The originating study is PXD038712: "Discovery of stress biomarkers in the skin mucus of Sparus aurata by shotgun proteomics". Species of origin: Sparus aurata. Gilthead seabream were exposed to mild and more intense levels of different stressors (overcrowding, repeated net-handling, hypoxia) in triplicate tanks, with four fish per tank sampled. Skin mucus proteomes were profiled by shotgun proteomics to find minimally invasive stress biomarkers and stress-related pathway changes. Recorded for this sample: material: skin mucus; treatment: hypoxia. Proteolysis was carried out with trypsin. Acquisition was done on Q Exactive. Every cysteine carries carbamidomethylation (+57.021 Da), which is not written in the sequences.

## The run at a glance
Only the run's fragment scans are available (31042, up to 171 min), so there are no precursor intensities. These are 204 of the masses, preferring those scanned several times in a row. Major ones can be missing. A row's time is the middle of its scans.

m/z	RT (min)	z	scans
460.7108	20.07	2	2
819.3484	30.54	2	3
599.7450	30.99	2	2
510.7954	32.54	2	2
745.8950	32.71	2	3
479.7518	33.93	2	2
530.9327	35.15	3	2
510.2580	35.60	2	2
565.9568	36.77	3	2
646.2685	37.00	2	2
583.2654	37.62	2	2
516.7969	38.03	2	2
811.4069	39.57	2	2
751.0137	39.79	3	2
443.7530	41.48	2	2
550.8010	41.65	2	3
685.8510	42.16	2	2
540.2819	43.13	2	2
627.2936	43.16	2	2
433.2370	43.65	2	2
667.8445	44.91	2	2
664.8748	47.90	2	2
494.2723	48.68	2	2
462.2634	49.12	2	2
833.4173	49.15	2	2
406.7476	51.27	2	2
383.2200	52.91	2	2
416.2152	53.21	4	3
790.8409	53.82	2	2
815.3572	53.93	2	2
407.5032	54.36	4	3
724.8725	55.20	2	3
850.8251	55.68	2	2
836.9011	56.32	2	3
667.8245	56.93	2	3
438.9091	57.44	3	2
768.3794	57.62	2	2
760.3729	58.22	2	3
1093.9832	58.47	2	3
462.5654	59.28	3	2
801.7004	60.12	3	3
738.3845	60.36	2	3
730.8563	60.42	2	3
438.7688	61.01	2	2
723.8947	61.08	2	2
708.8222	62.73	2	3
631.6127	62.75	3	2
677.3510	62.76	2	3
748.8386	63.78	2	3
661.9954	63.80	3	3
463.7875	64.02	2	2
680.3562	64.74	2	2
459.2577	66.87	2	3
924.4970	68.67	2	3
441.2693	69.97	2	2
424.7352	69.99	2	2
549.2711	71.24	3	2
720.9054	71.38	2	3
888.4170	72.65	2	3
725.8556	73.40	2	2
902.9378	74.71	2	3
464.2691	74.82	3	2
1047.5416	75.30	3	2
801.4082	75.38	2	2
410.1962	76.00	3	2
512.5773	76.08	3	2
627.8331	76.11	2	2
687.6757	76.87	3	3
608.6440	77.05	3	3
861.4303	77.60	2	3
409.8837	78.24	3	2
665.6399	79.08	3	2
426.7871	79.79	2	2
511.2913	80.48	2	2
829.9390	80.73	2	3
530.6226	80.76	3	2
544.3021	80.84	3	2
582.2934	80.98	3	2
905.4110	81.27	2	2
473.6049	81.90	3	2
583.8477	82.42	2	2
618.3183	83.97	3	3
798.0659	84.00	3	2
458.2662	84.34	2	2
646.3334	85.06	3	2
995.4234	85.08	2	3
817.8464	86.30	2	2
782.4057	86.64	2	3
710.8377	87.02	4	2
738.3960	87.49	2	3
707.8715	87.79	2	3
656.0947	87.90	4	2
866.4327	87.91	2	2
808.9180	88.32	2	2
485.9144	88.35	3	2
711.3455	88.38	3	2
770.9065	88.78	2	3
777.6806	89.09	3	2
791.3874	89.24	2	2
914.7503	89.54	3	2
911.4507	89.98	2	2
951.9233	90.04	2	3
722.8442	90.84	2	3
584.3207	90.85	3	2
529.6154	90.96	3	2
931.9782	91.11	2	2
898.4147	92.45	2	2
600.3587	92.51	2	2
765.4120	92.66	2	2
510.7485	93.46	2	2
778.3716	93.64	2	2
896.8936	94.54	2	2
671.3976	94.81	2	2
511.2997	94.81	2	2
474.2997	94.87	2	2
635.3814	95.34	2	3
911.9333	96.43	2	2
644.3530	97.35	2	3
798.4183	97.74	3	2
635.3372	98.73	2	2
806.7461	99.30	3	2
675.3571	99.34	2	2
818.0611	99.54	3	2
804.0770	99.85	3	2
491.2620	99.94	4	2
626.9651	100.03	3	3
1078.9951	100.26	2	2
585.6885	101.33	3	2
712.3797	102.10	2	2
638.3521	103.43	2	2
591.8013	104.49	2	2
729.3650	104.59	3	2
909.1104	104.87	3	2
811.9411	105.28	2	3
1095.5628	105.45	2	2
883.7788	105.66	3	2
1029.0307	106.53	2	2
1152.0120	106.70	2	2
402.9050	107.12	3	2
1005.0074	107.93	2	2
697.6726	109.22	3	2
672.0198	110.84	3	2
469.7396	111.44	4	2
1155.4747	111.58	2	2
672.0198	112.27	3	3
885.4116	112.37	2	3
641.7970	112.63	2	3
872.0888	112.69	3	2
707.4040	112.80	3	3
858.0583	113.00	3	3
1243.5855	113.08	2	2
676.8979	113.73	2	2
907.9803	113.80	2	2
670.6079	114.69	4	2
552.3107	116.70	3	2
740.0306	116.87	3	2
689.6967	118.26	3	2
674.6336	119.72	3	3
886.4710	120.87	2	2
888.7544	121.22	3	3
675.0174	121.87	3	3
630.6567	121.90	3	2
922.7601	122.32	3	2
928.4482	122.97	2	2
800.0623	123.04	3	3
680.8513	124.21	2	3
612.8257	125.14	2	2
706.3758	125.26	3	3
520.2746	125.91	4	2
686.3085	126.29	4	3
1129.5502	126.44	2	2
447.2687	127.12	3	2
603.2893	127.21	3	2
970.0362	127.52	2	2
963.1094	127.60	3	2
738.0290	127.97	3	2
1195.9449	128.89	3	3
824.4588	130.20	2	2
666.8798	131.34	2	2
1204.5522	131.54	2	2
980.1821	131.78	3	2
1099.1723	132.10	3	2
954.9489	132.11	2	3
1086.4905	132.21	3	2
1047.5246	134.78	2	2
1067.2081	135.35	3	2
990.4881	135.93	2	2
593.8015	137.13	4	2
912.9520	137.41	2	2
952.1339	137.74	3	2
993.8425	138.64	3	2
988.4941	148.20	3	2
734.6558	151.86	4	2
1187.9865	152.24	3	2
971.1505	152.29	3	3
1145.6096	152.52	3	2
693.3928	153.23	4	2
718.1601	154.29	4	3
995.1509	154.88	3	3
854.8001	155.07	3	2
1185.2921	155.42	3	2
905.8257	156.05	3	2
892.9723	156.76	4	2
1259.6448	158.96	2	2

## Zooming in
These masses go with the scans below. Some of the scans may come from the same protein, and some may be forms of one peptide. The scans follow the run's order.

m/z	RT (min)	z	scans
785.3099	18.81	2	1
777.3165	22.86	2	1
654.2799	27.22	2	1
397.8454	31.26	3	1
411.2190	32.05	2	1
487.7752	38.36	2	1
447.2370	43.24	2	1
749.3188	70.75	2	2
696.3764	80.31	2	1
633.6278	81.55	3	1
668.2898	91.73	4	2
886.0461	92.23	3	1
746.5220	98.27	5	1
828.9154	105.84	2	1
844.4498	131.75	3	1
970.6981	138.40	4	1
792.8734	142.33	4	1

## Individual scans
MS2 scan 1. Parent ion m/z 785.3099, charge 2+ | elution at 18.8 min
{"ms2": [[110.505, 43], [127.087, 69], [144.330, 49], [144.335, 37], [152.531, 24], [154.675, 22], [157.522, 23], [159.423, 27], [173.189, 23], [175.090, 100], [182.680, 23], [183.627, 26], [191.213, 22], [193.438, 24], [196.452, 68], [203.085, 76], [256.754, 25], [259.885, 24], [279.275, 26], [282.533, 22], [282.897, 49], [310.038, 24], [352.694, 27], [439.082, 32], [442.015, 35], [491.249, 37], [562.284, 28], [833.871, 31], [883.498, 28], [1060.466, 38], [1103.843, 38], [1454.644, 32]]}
What each peak is:
491.25,y4
562.28,y5
203.09,b2
175.09,a2
Candidates, best first:
1. AMENGNM(+15.99)DEASQEK (toss-up)
Protein: Oxysterol-binding protein (OSBPL2, A0A671TZ31), if the peptide is right

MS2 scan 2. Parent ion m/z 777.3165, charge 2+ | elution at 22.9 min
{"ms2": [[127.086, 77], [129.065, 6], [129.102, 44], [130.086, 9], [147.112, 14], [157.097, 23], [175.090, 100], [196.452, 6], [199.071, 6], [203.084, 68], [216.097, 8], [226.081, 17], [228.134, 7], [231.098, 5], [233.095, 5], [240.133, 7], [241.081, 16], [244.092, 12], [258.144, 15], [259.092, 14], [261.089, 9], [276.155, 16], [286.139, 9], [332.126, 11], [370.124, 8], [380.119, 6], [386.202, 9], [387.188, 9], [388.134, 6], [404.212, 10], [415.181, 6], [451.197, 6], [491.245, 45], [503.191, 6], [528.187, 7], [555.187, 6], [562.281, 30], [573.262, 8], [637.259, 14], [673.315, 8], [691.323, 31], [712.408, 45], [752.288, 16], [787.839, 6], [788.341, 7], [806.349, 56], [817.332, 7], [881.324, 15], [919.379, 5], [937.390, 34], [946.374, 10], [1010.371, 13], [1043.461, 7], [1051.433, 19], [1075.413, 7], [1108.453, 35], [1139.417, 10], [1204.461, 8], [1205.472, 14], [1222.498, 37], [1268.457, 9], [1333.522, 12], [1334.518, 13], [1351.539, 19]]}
What each peak is:
147.11,y1
276.16,y2
404.21,y3
491.25,y4
562.28,y5
691.32,y6
806.35,y7
937.39,y8
1051.43,y9
1108.45,y10
1222.50,y11
1351.54,y12
203.08,b2
332.13,b3
503.19,b5
129.10,y1-H2O
130.09,y1-NH3
258.14,y2-H2O
386.20,y3-H2O
387.19,y3-NH3
673.32,y6-H2O
788.34,y7-H2O
919.38,y8-H2O
1205.47,y11-NH3
1333.52,y12-H2O
1334.52,y12-NH3
175.09,a2
216.10,internal-SQ
226.08,internal-EN-H2O
233.10,internal-ME-CO
244.09,internal-EN
261.09,internal-ME
Candidates, best first:
1. AMENGNMDEASQEK (near certain)
Protein: Oxysterol-binding protein (OSBPL2, A0A671TZ31)
Apparently also in the isolation window: GVEEEEEDGEM(+15.99)RE, charge 2, m/z 777.30; its peaks: b2 157.10, b3 286.14, b4 415.18, y3 451.20, y5 637.26, y6 752.29, y7 881.32, y8 1010.37, y9 1139.42, y10 1268.46

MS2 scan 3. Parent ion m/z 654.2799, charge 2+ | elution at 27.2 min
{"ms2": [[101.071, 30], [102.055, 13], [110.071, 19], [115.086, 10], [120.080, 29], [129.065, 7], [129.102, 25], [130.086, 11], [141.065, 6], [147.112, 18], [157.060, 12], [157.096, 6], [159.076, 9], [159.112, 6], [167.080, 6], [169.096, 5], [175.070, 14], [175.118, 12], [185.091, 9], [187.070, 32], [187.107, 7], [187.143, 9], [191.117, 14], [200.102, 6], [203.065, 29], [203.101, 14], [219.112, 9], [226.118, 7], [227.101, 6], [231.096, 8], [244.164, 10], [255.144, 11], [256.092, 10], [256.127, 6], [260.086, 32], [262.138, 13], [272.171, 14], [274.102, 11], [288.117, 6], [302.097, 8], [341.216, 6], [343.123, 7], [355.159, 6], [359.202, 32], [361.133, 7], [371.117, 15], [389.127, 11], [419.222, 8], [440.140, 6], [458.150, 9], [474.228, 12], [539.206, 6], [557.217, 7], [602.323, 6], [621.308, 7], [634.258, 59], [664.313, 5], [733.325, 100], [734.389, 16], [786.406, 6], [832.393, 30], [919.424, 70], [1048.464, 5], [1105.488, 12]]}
What each peak is:
175.12,y1
272.17,y2
359.20,y3
474.23,y4
634.26,y5
733.33,y6
832.39,y7
919.42,y8
1048.46,y9
1105.49,y10
203.07,b2
260.09,b3
389.13,b4
255.14,y2-NH3
371.12,b4-H2O
458.15,b5-H2O
557.22,b6-H2O
175.07,a2
361.13,a4
157.10,internal-SP-CO
159.08,internal-GE-CO
159.11,internal-SV-CO
167.08,internal-SP-H2O
169.10,internal-SV-H2O
185.09,internal-SP
187.07,internal-GE
187.11,internal-SV
256.09,internal-GES-H2O
274.10,internal-GES
302.10,internal-DGE
102.06,imm E
Candidates, best first:
1. SDGESVVCDSPR (near certain)
Protein: Platelet glycoprotein Ib alpha chain-like (LOC115590022, A0A671U3P0)

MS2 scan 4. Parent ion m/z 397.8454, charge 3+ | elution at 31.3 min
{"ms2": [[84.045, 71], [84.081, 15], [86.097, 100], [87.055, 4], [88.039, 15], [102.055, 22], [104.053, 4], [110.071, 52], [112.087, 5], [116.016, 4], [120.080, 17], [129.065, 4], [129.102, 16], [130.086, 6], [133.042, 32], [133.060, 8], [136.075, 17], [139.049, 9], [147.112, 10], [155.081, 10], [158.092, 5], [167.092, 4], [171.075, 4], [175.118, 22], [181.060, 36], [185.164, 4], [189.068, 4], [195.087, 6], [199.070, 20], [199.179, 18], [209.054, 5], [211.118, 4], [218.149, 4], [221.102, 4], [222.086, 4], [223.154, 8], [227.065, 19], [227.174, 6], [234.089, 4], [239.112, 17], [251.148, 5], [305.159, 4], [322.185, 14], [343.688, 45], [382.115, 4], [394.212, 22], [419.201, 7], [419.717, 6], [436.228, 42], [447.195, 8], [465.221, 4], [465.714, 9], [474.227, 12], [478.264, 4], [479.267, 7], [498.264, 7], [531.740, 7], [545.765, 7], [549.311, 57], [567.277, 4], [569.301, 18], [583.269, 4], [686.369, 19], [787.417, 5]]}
What each peak is:
175.12,y1
322.19,y2
436.23,y3
549.31,y4
686.37,y5
343.69,y5^2+
787.42,y6
394.21,y6^2+
474.23,y7^2+
531.74,y8^2+
158.09,y1-NH3
305.16,y2-NH3
419.20,y3-NH3
465.22,y7-H2O^2+
465.71,y7-NH3^2+
227.07,b2-H2O
102.06,a1
211.12,internal-TH-CO
221.10,internal-TH-H2O
223.15,internal-HI-CO
239.11,internal-TH
251.15,internal-HI
84.05,imm E-H2O
86.10,imm L/I
87.06,imm N
88.04,imm D
110.07,imm H
112.09,imm R-NH3
120.08,imm F
133.04,imm C(cam)
Candidates, best first:
1. EDCTHINFR (near certain)
Protein: Galactose-specific lectin nattectin-like (LOC115585363, A0A671YZV5)

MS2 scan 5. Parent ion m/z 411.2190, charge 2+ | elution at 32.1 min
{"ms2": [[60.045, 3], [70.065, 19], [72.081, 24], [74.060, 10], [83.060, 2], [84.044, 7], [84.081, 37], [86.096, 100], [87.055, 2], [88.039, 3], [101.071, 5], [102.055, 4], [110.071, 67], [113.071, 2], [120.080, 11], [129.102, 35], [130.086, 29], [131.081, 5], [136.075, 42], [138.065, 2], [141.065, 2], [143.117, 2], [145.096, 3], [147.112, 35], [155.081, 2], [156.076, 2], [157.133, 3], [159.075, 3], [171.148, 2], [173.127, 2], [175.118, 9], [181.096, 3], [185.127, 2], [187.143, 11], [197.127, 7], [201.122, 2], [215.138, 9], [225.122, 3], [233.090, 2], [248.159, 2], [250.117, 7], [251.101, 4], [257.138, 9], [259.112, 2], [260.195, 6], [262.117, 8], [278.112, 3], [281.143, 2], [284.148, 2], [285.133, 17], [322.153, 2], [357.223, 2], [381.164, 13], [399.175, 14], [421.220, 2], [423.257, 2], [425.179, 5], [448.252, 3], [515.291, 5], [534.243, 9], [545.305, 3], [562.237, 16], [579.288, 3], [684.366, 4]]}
What each peak is:
147.11,y1
260.20,y2
423.26,y3
262.12,b3
399.18,b4
562.24,b5
129.10,y1-H2O
130.09,y1-NH3
381.16,b4-H2O
534.24,a5
84.08,imm K-NH3
86.10,imm L/I
110.07,imm H
120.08,imm F
136.08,imm Y
Candidates, best first:
1. FGGHYLK (likely)
Protein: Pleckstrin homology and RhoGEF domain containing G5 (PLEKHG5, A0A671TZZ1), if the peptide is right

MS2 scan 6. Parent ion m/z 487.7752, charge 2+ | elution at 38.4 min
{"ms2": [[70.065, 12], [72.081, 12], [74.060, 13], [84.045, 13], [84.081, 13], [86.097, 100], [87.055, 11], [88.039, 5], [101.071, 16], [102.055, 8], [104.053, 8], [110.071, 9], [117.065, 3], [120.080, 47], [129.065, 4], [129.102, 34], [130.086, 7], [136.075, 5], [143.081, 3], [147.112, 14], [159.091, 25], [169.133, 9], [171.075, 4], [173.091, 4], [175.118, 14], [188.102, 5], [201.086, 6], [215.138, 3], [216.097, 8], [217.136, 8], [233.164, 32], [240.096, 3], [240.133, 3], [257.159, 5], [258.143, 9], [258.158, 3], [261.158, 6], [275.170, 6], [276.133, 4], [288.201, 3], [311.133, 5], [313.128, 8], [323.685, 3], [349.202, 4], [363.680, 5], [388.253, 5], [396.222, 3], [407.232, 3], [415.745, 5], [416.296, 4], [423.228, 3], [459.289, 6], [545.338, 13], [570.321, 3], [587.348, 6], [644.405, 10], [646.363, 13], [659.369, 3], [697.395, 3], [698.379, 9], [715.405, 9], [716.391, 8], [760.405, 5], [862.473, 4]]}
What each peak is:
175.12,y1
416.30,y3
545.34,y4
644.41,y5
415.75,y6^2+
407.23,y6-NH3^2+
313.13,b3-H2O
117.07,a2
72.08,imm V
84.05,imm E-H2O
84.08,imm K-NH3
86.10,imm L/I
102.06,imm E
159.09,imm W
Candidates, best first:
1. GSWVELKR (near certain)
Protein: Large ribosomal subunit protein eL21 (RPL21, A0A671TYS8)

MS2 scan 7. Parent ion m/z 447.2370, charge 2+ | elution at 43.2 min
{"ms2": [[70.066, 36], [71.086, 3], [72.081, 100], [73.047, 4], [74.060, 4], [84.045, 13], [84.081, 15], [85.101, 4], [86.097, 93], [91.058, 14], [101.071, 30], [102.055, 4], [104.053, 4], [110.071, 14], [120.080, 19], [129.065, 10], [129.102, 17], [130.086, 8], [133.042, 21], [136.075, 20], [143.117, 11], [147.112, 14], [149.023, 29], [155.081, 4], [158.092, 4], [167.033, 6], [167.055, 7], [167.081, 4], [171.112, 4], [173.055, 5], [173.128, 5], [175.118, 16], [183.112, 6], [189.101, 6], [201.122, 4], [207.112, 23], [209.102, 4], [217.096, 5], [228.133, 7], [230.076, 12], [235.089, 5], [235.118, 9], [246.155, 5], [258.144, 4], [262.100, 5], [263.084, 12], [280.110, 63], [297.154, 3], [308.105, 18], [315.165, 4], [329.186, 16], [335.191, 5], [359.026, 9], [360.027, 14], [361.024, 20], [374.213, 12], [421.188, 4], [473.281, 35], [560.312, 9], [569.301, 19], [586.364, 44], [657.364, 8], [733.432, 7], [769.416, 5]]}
What each peak is:
175.12,y1
246.16,y2
374.21,y3
473.28,y4
586.36,y5
733.43,y6
308.11,b2
421.19,b3
158.09,y1-NH3
133.04,a1
280.11,a2
228.13,internal-VQ
72.08,imm V
84.05,imm Q-NH3
86.10,imm L/I
101.07,imm Q
120.08,imm F
Candidates, best first:
1. CFIVQAR (near certain)
Protein: Galactose-specific lectin nattectin-like (LOC115585363, A0A671YZV5)

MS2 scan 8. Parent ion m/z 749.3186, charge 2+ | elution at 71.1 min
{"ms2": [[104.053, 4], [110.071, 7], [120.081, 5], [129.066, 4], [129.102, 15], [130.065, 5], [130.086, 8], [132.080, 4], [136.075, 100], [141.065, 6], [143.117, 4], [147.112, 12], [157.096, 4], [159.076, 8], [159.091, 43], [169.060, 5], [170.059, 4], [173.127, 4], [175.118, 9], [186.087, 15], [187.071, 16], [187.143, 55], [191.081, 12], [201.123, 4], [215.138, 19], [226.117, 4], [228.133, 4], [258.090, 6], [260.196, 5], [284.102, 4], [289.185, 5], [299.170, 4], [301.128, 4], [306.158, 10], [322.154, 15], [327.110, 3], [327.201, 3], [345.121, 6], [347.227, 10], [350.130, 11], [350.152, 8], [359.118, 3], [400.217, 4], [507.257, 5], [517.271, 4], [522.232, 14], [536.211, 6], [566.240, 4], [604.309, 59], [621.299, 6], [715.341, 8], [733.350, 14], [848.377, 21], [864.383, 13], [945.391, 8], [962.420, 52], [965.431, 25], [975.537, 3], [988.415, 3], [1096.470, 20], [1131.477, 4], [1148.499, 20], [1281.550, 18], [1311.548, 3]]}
What each peak is:
147.11,y1
260.20,y2
347.23,y3
507.26,y4
604.31,y5
733.35,y6
848.38,y7
962.42,y8
1148.50,y9
187.07,b2
350.13,b3
536.21,b4
129.10,y1-H2O
130.09,y1-NH3
715.34,y6-H2O
945.39,y8-NH3
1131.48,y9-NH3
566.24,y9-NH3^2+
169.06,b2-H2O
159.08,a2
173.13,internal-SL-CO
201.12,internal-SL
258.09,internal-PC
301.13,internal-WN
327.11,internal-PCS-H2O
345.12,internal-PCS
359.12,internal-NDE
136.08,imm Y
159.09,imm W
Candidates, best first:
1. GEYWNDEPCSLK (near certain)
Protein: Galactose-specific lectin nattectin-like (LOC115585363, A0A671YZV5)
Apparently also in the isolation window: TLGQMTDQVSEMR, charge 2, m/z 748.35; its peaks: y1 175.12, b2 215.14, y2 306.16, b4 400.22, y4 522.23, y5 621.30, y7 864.38, y8 965.43, y9 1096.47, y11 1281.55

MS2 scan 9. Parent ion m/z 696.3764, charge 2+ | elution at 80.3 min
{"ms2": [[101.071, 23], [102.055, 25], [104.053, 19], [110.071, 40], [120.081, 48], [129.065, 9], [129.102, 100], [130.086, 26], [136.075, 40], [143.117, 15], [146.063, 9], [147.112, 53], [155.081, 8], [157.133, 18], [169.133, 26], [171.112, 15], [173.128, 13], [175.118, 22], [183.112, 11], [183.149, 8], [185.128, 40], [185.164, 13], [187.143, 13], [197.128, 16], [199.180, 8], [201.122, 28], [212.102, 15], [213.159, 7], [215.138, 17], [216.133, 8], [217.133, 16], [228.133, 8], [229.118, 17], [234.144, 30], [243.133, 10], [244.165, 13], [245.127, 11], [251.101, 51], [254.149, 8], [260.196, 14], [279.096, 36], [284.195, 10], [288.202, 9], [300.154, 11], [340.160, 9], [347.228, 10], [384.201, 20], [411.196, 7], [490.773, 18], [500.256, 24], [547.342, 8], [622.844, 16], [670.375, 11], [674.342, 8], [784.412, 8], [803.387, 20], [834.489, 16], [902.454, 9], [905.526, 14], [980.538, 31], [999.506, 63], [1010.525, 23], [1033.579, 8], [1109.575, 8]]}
What each peak is:
147.11,y1
234.14,y2
347.23,y3
547.34,y5
834.49,y8
905.53,y9
1033.58,y10
622.84,y12^2+
245.13,b2
129.10,y1-H2O
130.09,y1-NH3
216.13,y2-H2O
217.13,a2
340.16,internal-PNQ
411.20,internal-PNQA
101.07,imm Q
120.08,imm F
Candidates, best first:
1. FPNQASSISIISK (very likely)
Protein: Guanine nucleotide-binding protein-like 3 (GNL3, A0A671W0K7)

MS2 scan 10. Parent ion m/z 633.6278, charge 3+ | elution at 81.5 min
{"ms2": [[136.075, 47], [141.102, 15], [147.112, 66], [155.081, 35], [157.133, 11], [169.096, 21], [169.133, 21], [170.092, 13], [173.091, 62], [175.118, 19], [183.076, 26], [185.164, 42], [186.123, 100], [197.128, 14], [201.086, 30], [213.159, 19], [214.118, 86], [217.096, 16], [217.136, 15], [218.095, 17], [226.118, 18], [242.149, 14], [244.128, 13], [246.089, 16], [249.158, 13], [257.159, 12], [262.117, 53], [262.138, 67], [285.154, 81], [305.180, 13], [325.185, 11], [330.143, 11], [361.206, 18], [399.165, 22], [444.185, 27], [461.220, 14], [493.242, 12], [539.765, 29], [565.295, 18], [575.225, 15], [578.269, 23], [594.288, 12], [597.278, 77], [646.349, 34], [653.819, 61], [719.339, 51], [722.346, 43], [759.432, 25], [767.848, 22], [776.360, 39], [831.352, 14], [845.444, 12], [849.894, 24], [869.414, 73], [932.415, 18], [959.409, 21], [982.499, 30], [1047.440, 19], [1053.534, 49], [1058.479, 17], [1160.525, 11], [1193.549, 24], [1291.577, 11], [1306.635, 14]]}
What each peak is:
147.11,y1
262.14,y2
361.21,y3
565.30,y5
539.77,y9^2+
1193.55,y10
597.28,y10^2+
1306.64,y11
653.82,y11^2+
719.34,y12^2+
776.36,y13^2+
849.89,y14^2+
201.09,b2
244.13,y2-H2O
767.85,y13-NH3^2+
183.08,b2-H2O
330.14,b3-H2O
444.19,b4-H2O
575.23,b5-H2O
173.09,a2
Candidates, best first:
1. EAFNMIDQNRDGFVDK (near certain)
Protein: Myosin, light chain 12, genome duplicate 1 (myl12.1, A0A671TVD2)
Apparently also in the isolation window: NVAIFGATGMTGK, charge 2, m/z 633.83; its peaks: b2 214.12, b3 285.15, y3 305.18, y5 493.24, y6 594.29, y8 722.35, y9 869.41, y10 982.50, y11 1053.53

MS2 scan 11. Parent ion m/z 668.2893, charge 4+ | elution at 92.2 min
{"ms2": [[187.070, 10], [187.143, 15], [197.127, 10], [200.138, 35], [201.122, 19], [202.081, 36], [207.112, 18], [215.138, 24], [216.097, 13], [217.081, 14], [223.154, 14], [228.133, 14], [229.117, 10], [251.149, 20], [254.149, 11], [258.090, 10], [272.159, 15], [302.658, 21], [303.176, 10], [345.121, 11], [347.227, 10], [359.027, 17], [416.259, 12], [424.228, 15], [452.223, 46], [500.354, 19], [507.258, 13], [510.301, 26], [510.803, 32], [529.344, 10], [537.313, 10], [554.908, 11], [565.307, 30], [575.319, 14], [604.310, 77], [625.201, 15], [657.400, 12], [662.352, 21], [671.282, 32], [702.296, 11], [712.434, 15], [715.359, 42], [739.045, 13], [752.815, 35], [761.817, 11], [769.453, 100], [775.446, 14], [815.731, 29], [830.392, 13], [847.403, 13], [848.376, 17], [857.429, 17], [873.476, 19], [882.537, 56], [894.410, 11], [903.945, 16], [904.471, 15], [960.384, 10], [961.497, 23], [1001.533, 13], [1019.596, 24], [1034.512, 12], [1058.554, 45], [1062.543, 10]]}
Relative to scan 8, the neutral mass is about 1172.51 Da heavier. The peaks in common include scan 8's y3, y4, y5 and y7.
What each peak is:
347.23,y3
507.26,y4
604.31,y5
302.66,y5^2+
848.38,y7
761.82,b12^2+
625.20,b5-H2O
671.28,b11-H2O^2+
752.82,b12-H2O^2+
960.38,b15-H2O^2+
217.08,a2
Candidates, best first:
1. EDCTHINFRGEYWNDEPCSLK (very likely)
Protein: Galactose-specific lectin nattectin-like (LOC115585363, A0A671YZV5)
Apparently also in the isolation window: SNIHLGPDVLLR, charge 2, m/z 667.38; its peaks: b2 202.08, b4 452.22, y4 500.35, b5 565.31, y6 712.43, y7 769.45, y8 882.54, y9 1019.60

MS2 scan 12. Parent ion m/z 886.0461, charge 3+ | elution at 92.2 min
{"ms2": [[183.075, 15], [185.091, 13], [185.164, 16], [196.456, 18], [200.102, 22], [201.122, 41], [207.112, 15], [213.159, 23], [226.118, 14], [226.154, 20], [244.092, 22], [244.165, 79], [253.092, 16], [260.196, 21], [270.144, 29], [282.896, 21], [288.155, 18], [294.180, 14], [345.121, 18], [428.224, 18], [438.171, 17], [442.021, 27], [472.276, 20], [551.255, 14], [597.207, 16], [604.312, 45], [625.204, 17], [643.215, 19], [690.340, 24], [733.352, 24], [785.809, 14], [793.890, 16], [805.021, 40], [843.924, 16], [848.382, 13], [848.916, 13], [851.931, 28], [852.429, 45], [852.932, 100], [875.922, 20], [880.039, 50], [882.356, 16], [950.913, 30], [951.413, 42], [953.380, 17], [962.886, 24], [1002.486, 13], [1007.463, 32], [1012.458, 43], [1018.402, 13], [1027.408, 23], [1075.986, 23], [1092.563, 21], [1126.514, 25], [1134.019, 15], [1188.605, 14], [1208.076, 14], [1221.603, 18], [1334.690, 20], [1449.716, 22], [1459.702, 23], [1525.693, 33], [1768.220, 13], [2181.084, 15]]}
What each peak is:
260.20,y2
604.31,y5
733.35,y6
848.38,y7
950.91,y15^2+
1007.46,y16^2+
1075.99,y17^2+
1126.51,y18^2+
643.22,b5
625.20,b5-H2O
953.38,b15-H2O^2+
1018.40,b16-NH3^2+
880.04,prec-H2O^3+
345.12,internal-PCS
951.41,y15^2+ 13C
Candidates, best first:
1. EDCTHINFRGDYWNDEPCSLK (very likely)
Protein: a variant or close relative of Galactose-specific lectin nattectin-like (LOC115585363, A0A671YZV5)

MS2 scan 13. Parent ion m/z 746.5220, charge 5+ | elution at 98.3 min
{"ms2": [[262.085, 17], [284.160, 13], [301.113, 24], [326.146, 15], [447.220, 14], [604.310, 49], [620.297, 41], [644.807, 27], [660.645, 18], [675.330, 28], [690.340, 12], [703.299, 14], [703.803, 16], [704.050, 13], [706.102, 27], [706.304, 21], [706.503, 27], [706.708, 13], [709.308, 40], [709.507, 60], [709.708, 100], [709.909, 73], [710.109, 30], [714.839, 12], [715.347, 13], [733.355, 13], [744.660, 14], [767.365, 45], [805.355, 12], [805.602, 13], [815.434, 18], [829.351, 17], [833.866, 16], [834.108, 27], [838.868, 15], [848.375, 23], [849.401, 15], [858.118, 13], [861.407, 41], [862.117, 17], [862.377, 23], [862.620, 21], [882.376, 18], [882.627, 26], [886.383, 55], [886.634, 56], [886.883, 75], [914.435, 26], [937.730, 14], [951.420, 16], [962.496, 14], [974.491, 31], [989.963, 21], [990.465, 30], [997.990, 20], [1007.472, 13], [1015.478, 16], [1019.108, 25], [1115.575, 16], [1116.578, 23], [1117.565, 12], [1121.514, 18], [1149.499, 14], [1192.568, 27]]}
Compared with scan 12, this peptide measures about 1072.46 Da heavier. Shared peaks include that scan's y5, y6, y7 and y16^2+.
What each peak is:
604.31,y5
733.36,y6
848.38,y7
1007.47,y16^2+
709.31,y29^5+
715.35,y6-H2O
709.51,y29^5+ 13C
709.71,y29^5+ 13C2
709.91,y29^5+ 13C3
Candidates, best first:
1. GEPNNYGGQREDCTHINFRGDYWNDEPCSLK (toss-up)
Protein: a variant or close relative of Galactose-specific lectin nattectin-like (LOC115585363, A0A671YZV5), if the peptide is right

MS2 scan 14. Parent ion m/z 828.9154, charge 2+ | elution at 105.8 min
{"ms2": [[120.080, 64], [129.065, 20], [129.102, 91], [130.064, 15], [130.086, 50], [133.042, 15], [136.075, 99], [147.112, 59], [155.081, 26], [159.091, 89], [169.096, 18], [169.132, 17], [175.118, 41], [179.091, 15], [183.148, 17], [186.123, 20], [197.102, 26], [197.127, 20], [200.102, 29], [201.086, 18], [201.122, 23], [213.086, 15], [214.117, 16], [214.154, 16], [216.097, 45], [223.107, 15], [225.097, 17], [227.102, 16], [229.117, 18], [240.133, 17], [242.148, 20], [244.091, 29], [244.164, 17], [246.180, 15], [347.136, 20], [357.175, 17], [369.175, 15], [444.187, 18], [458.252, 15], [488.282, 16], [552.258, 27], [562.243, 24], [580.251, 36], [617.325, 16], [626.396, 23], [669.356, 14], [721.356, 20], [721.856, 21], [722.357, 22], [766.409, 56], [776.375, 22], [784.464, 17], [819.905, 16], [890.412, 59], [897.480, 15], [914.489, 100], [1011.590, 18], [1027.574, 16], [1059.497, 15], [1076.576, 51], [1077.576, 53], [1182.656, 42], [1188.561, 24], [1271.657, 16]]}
What each peak is:
147.11,y1
488.28,y4
617.33,y5
914.49,y8
1027.57,y9
201.09,b2
444.19,b4
129.10,y1-H2O
130.09,y1-NH3
819.91,prec-H2O^2+
244.09,internal-GAD
357.18,internal-GADL
159.09,imm W
Candidates, best first:
1. AEWGADLPTVENNLK (near certain)
Protein: Microtubule actin crosslinking factor 1 (MACF1, A0A671XCI9)

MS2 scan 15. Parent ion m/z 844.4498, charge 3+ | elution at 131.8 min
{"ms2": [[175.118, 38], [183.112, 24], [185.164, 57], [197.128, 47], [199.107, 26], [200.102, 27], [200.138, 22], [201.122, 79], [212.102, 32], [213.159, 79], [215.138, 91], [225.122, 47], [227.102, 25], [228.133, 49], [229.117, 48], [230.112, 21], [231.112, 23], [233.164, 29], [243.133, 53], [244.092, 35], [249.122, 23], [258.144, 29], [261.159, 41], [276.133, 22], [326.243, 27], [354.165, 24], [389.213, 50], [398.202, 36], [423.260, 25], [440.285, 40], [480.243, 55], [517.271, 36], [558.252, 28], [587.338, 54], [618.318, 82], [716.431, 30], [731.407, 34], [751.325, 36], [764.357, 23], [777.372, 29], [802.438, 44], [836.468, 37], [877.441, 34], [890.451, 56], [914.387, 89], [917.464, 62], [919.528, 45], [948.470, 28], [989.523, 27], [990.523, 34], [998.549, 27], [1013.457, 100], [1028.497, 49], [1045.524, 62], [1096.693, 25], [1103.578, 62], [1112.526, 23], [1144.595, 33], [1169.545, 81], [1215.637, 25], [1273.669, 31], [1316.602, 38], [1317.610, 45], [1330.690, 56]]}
What each peak is:
389.21,y3
517.27,y4
618.32,y5
731.41,y6
802.44,y7
917.46,y8
1045.52,y9
1144.60,y10
1215.64,y11
213.16,b2
326.24,b3
440.29,b4
919.53,b9
258.14,y2-NH3
1028.50,y9-NH3
423.26,b4-NH3
185.16,a2
398.20,internal-PTAQ
480.24,internal-PGPVE
Candidates, best first:
1. LVLNPGPVEPTAQAVQDALTQNQK (near certain)
Protein: Microtubule actin crosslinking factor 1 (MACF1, A0A671XCI9)

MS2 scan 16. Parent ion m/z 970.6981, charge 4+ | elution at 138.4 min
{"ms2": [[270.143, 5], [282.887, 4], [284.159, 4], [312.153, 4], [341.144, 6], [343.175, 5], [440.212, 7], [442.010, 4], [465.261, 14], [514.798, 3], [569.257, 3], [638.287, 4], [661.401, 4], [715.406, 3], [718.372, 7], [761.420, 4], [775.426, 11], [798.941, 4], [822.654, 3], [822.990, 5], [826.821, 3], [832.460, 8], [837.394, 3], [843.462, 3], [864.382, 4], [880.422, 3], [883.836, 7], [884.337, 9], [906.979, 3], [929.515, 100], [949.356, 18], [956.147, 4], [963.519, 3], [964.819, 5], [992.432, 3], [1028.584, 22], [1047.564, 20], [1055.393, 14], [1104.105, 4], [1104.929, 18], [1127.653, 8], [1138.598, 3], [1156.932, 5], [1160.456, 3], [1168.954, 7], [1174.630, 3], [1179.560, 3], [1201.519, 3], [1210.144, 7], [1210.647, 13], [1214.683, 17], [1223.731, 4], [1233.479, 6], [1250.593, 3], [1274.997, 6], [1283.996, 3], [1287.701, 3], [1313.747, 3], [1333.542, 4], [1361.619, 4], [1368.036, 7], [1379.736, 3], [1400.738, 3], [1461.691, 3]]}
What each peak is:
832.46,y7
929.52,y8
465.26,y8^2+
1028.58,y9
514.80,y9^2+
1127.65,y10
1214.68,y11
1313.75,y12
638.29,b5
864.38,b7
992.43,b9
883.84,b16^2+
949.36,b17^2+
1055.39,b19^2+
1104.93,b20^2+
1168.95,b21^2+
1233.48,b22^2+
822.65,b22^3+
1284.00,b23^2+
1333.54,b24^2+
1160.46,b21-NH3^2+
1275.00,b23-H2O^2+
1368.04,b25-H2O^2+
312.15,internal-PDV
440.21,internal-PDVQ
569.26,internal-PDVQE
822.99,b22^3+ 13C
884.34,b16^2+ 13C
Candidates, best first:
1. HKNEEPEGAENDDADDMPDVQETVSVVPGSTLLWR (very likely)
Protein: Oxysterol-binding protein (OSBPL2, A0A671TZ31)

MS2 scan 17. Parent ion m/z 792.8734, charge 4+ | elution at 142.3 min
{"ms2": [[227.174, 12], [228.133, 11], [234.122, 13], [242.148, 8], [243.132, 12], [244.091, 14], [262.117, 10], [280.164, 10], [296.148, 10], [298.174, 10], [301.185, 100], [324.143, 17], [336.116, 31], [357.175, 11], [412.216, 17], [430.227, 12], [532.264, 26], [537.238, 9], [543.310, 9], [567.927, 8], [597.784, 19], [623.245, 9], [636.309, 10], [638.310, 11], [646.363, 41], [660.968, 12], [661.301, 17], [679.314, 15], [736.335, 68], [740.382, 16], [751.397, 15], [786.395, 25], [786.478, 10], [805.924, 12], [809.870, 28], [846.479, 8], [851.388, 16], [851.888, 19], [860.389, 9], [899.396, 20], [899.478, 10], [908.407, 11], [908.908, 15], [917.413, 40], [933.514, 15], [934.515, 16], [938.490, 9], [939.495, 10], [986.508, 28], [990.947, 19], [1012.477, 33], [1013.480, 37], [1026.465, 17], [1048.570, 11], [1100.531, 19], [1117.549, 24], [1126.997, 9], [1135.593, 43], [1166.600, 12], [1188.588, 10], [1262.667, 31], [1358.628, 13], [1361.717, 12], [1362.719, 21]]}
What each peak is:
301.19,y3
430.23,y4
543.31,y5
786.40,y7
899.48,y8
986.51,y9
1117.55,y10
1188.59,y11
532.26,b10^2+
597.78,b11^2+
679.31,b12^2+
736.34,b13^2+
809.87,b14^2+
860.39,b15^2+
917.41,b16^2+
990.95,b17^2+
660.97,b17^3+
1026.47,b18^2+
412.22,y4-H2O
1100.53,y10-NH3
851.39,b15-H2O^2+
851.89,b15-NH3^2+
908.41,b16-H2O^2+
908.91,b16-NH3^2+
1127.00,b20-NH3^2+
228.13,internal-LN
234.12,internal-NF-CO
243.13,internal-EL
244.09,internal-NE
262.12,internal-NF
357.18,internal-LNE
661.30,b17^3+ 13C
Candidates, best first:
1. IDSRPAHSAQMYNFTNFAMSLNELEPGK (very likely)
Protein: Oxysterol-binding protein (OSBPL2, A0A671TZ31)

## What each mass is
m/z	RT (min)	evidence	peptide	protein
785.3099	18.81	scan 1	AMENGNM(+15.99)DEASQEK (uncertain)	OSBPL2, if the peptide is right
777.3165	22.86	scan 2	AMENGNMDEASQEK	OSBPL2
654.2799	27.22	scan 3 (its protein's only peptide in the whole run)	SDGESVVCDSPR	Platelet glycoprotein Ib alpha chain-like (A0A671U3P0) (rests on one peptide)
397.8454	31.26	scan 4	EDCTHINFR	Galactose-specific lectin nattectin-like (A0A671YZV5)
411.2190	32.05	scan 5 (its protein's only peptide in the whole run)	FGGHYLK (uncertain)	PLEKHG5, if the peptide is right (rests on one peptide)
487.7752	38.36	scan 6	GSWVELKR	RPL21
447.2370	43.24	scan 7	CFIVQAR	Galactose-specific lectin nattectin-like (A0A671YZV5)
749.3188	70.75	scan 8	GEYWNDEPCSLK	Galactose-specific lectin nattectin-like (A0A671YZV5)
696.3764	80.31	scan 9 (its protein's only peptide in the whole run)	FPNQASSISIISK	GNL3 (rests on one peptide)
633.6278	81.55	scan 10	EAFNMIDQNRDGFVDK	myl12.1
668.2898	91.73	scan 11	EDCTHINFRGEYWNDEPCSLK	Galactose-specific lectin nattectin-like (A0A671YZV5)
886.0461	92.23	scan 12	EDCTHINFRGDYWNDEPCSLK	a variant or close relative of Galactose-specific lectin nattectin-like (A0A671YZV5)
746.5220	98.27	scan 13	GEPNNYGGQREDCTHINFRGDYWNDEPCSLK (uncertain)	a variant or close relative of Galactose-specific lectin nattectin-like (A0A671YZV5), if the peptide is right
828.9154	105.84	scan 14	AEWGADLPTVENNLK	MACF1
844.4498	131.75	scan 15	LVLNPGPVEPTAQAVQDALTQNQK	MACF1
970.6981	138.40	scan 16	HKNEEPEGAENDDADDMPDVQETVSVVPGSTLLWR	OSBPL2
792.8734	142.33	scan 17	IDSRPAHSAQMYNFTNFAMSLNELEPGK	OSBPL2

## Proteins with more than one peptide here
- Scans 2, 16 and 17: 3 peptides of Oxysterol-binding protein (OSBPL2, A0A671TZ31). These scans cover residues 323-385 and 402-415 of its 472 residues. Scan 1 may belong here too.
- Scans 4, 7, 8, 11 and 12: 5 peptides of Galactose-specific lectin nattectin-like (LOC115585363, A0A671YZV5) or of its close relatives. Scan 13 may belong here too.
- Scans 14 and 15: 2 peptides of Microtubule actin crosslinking factor 1 (MACF1, A0A671XCI9). These scans cover residues 616-630 and 2346-2369 of its 5711 residues.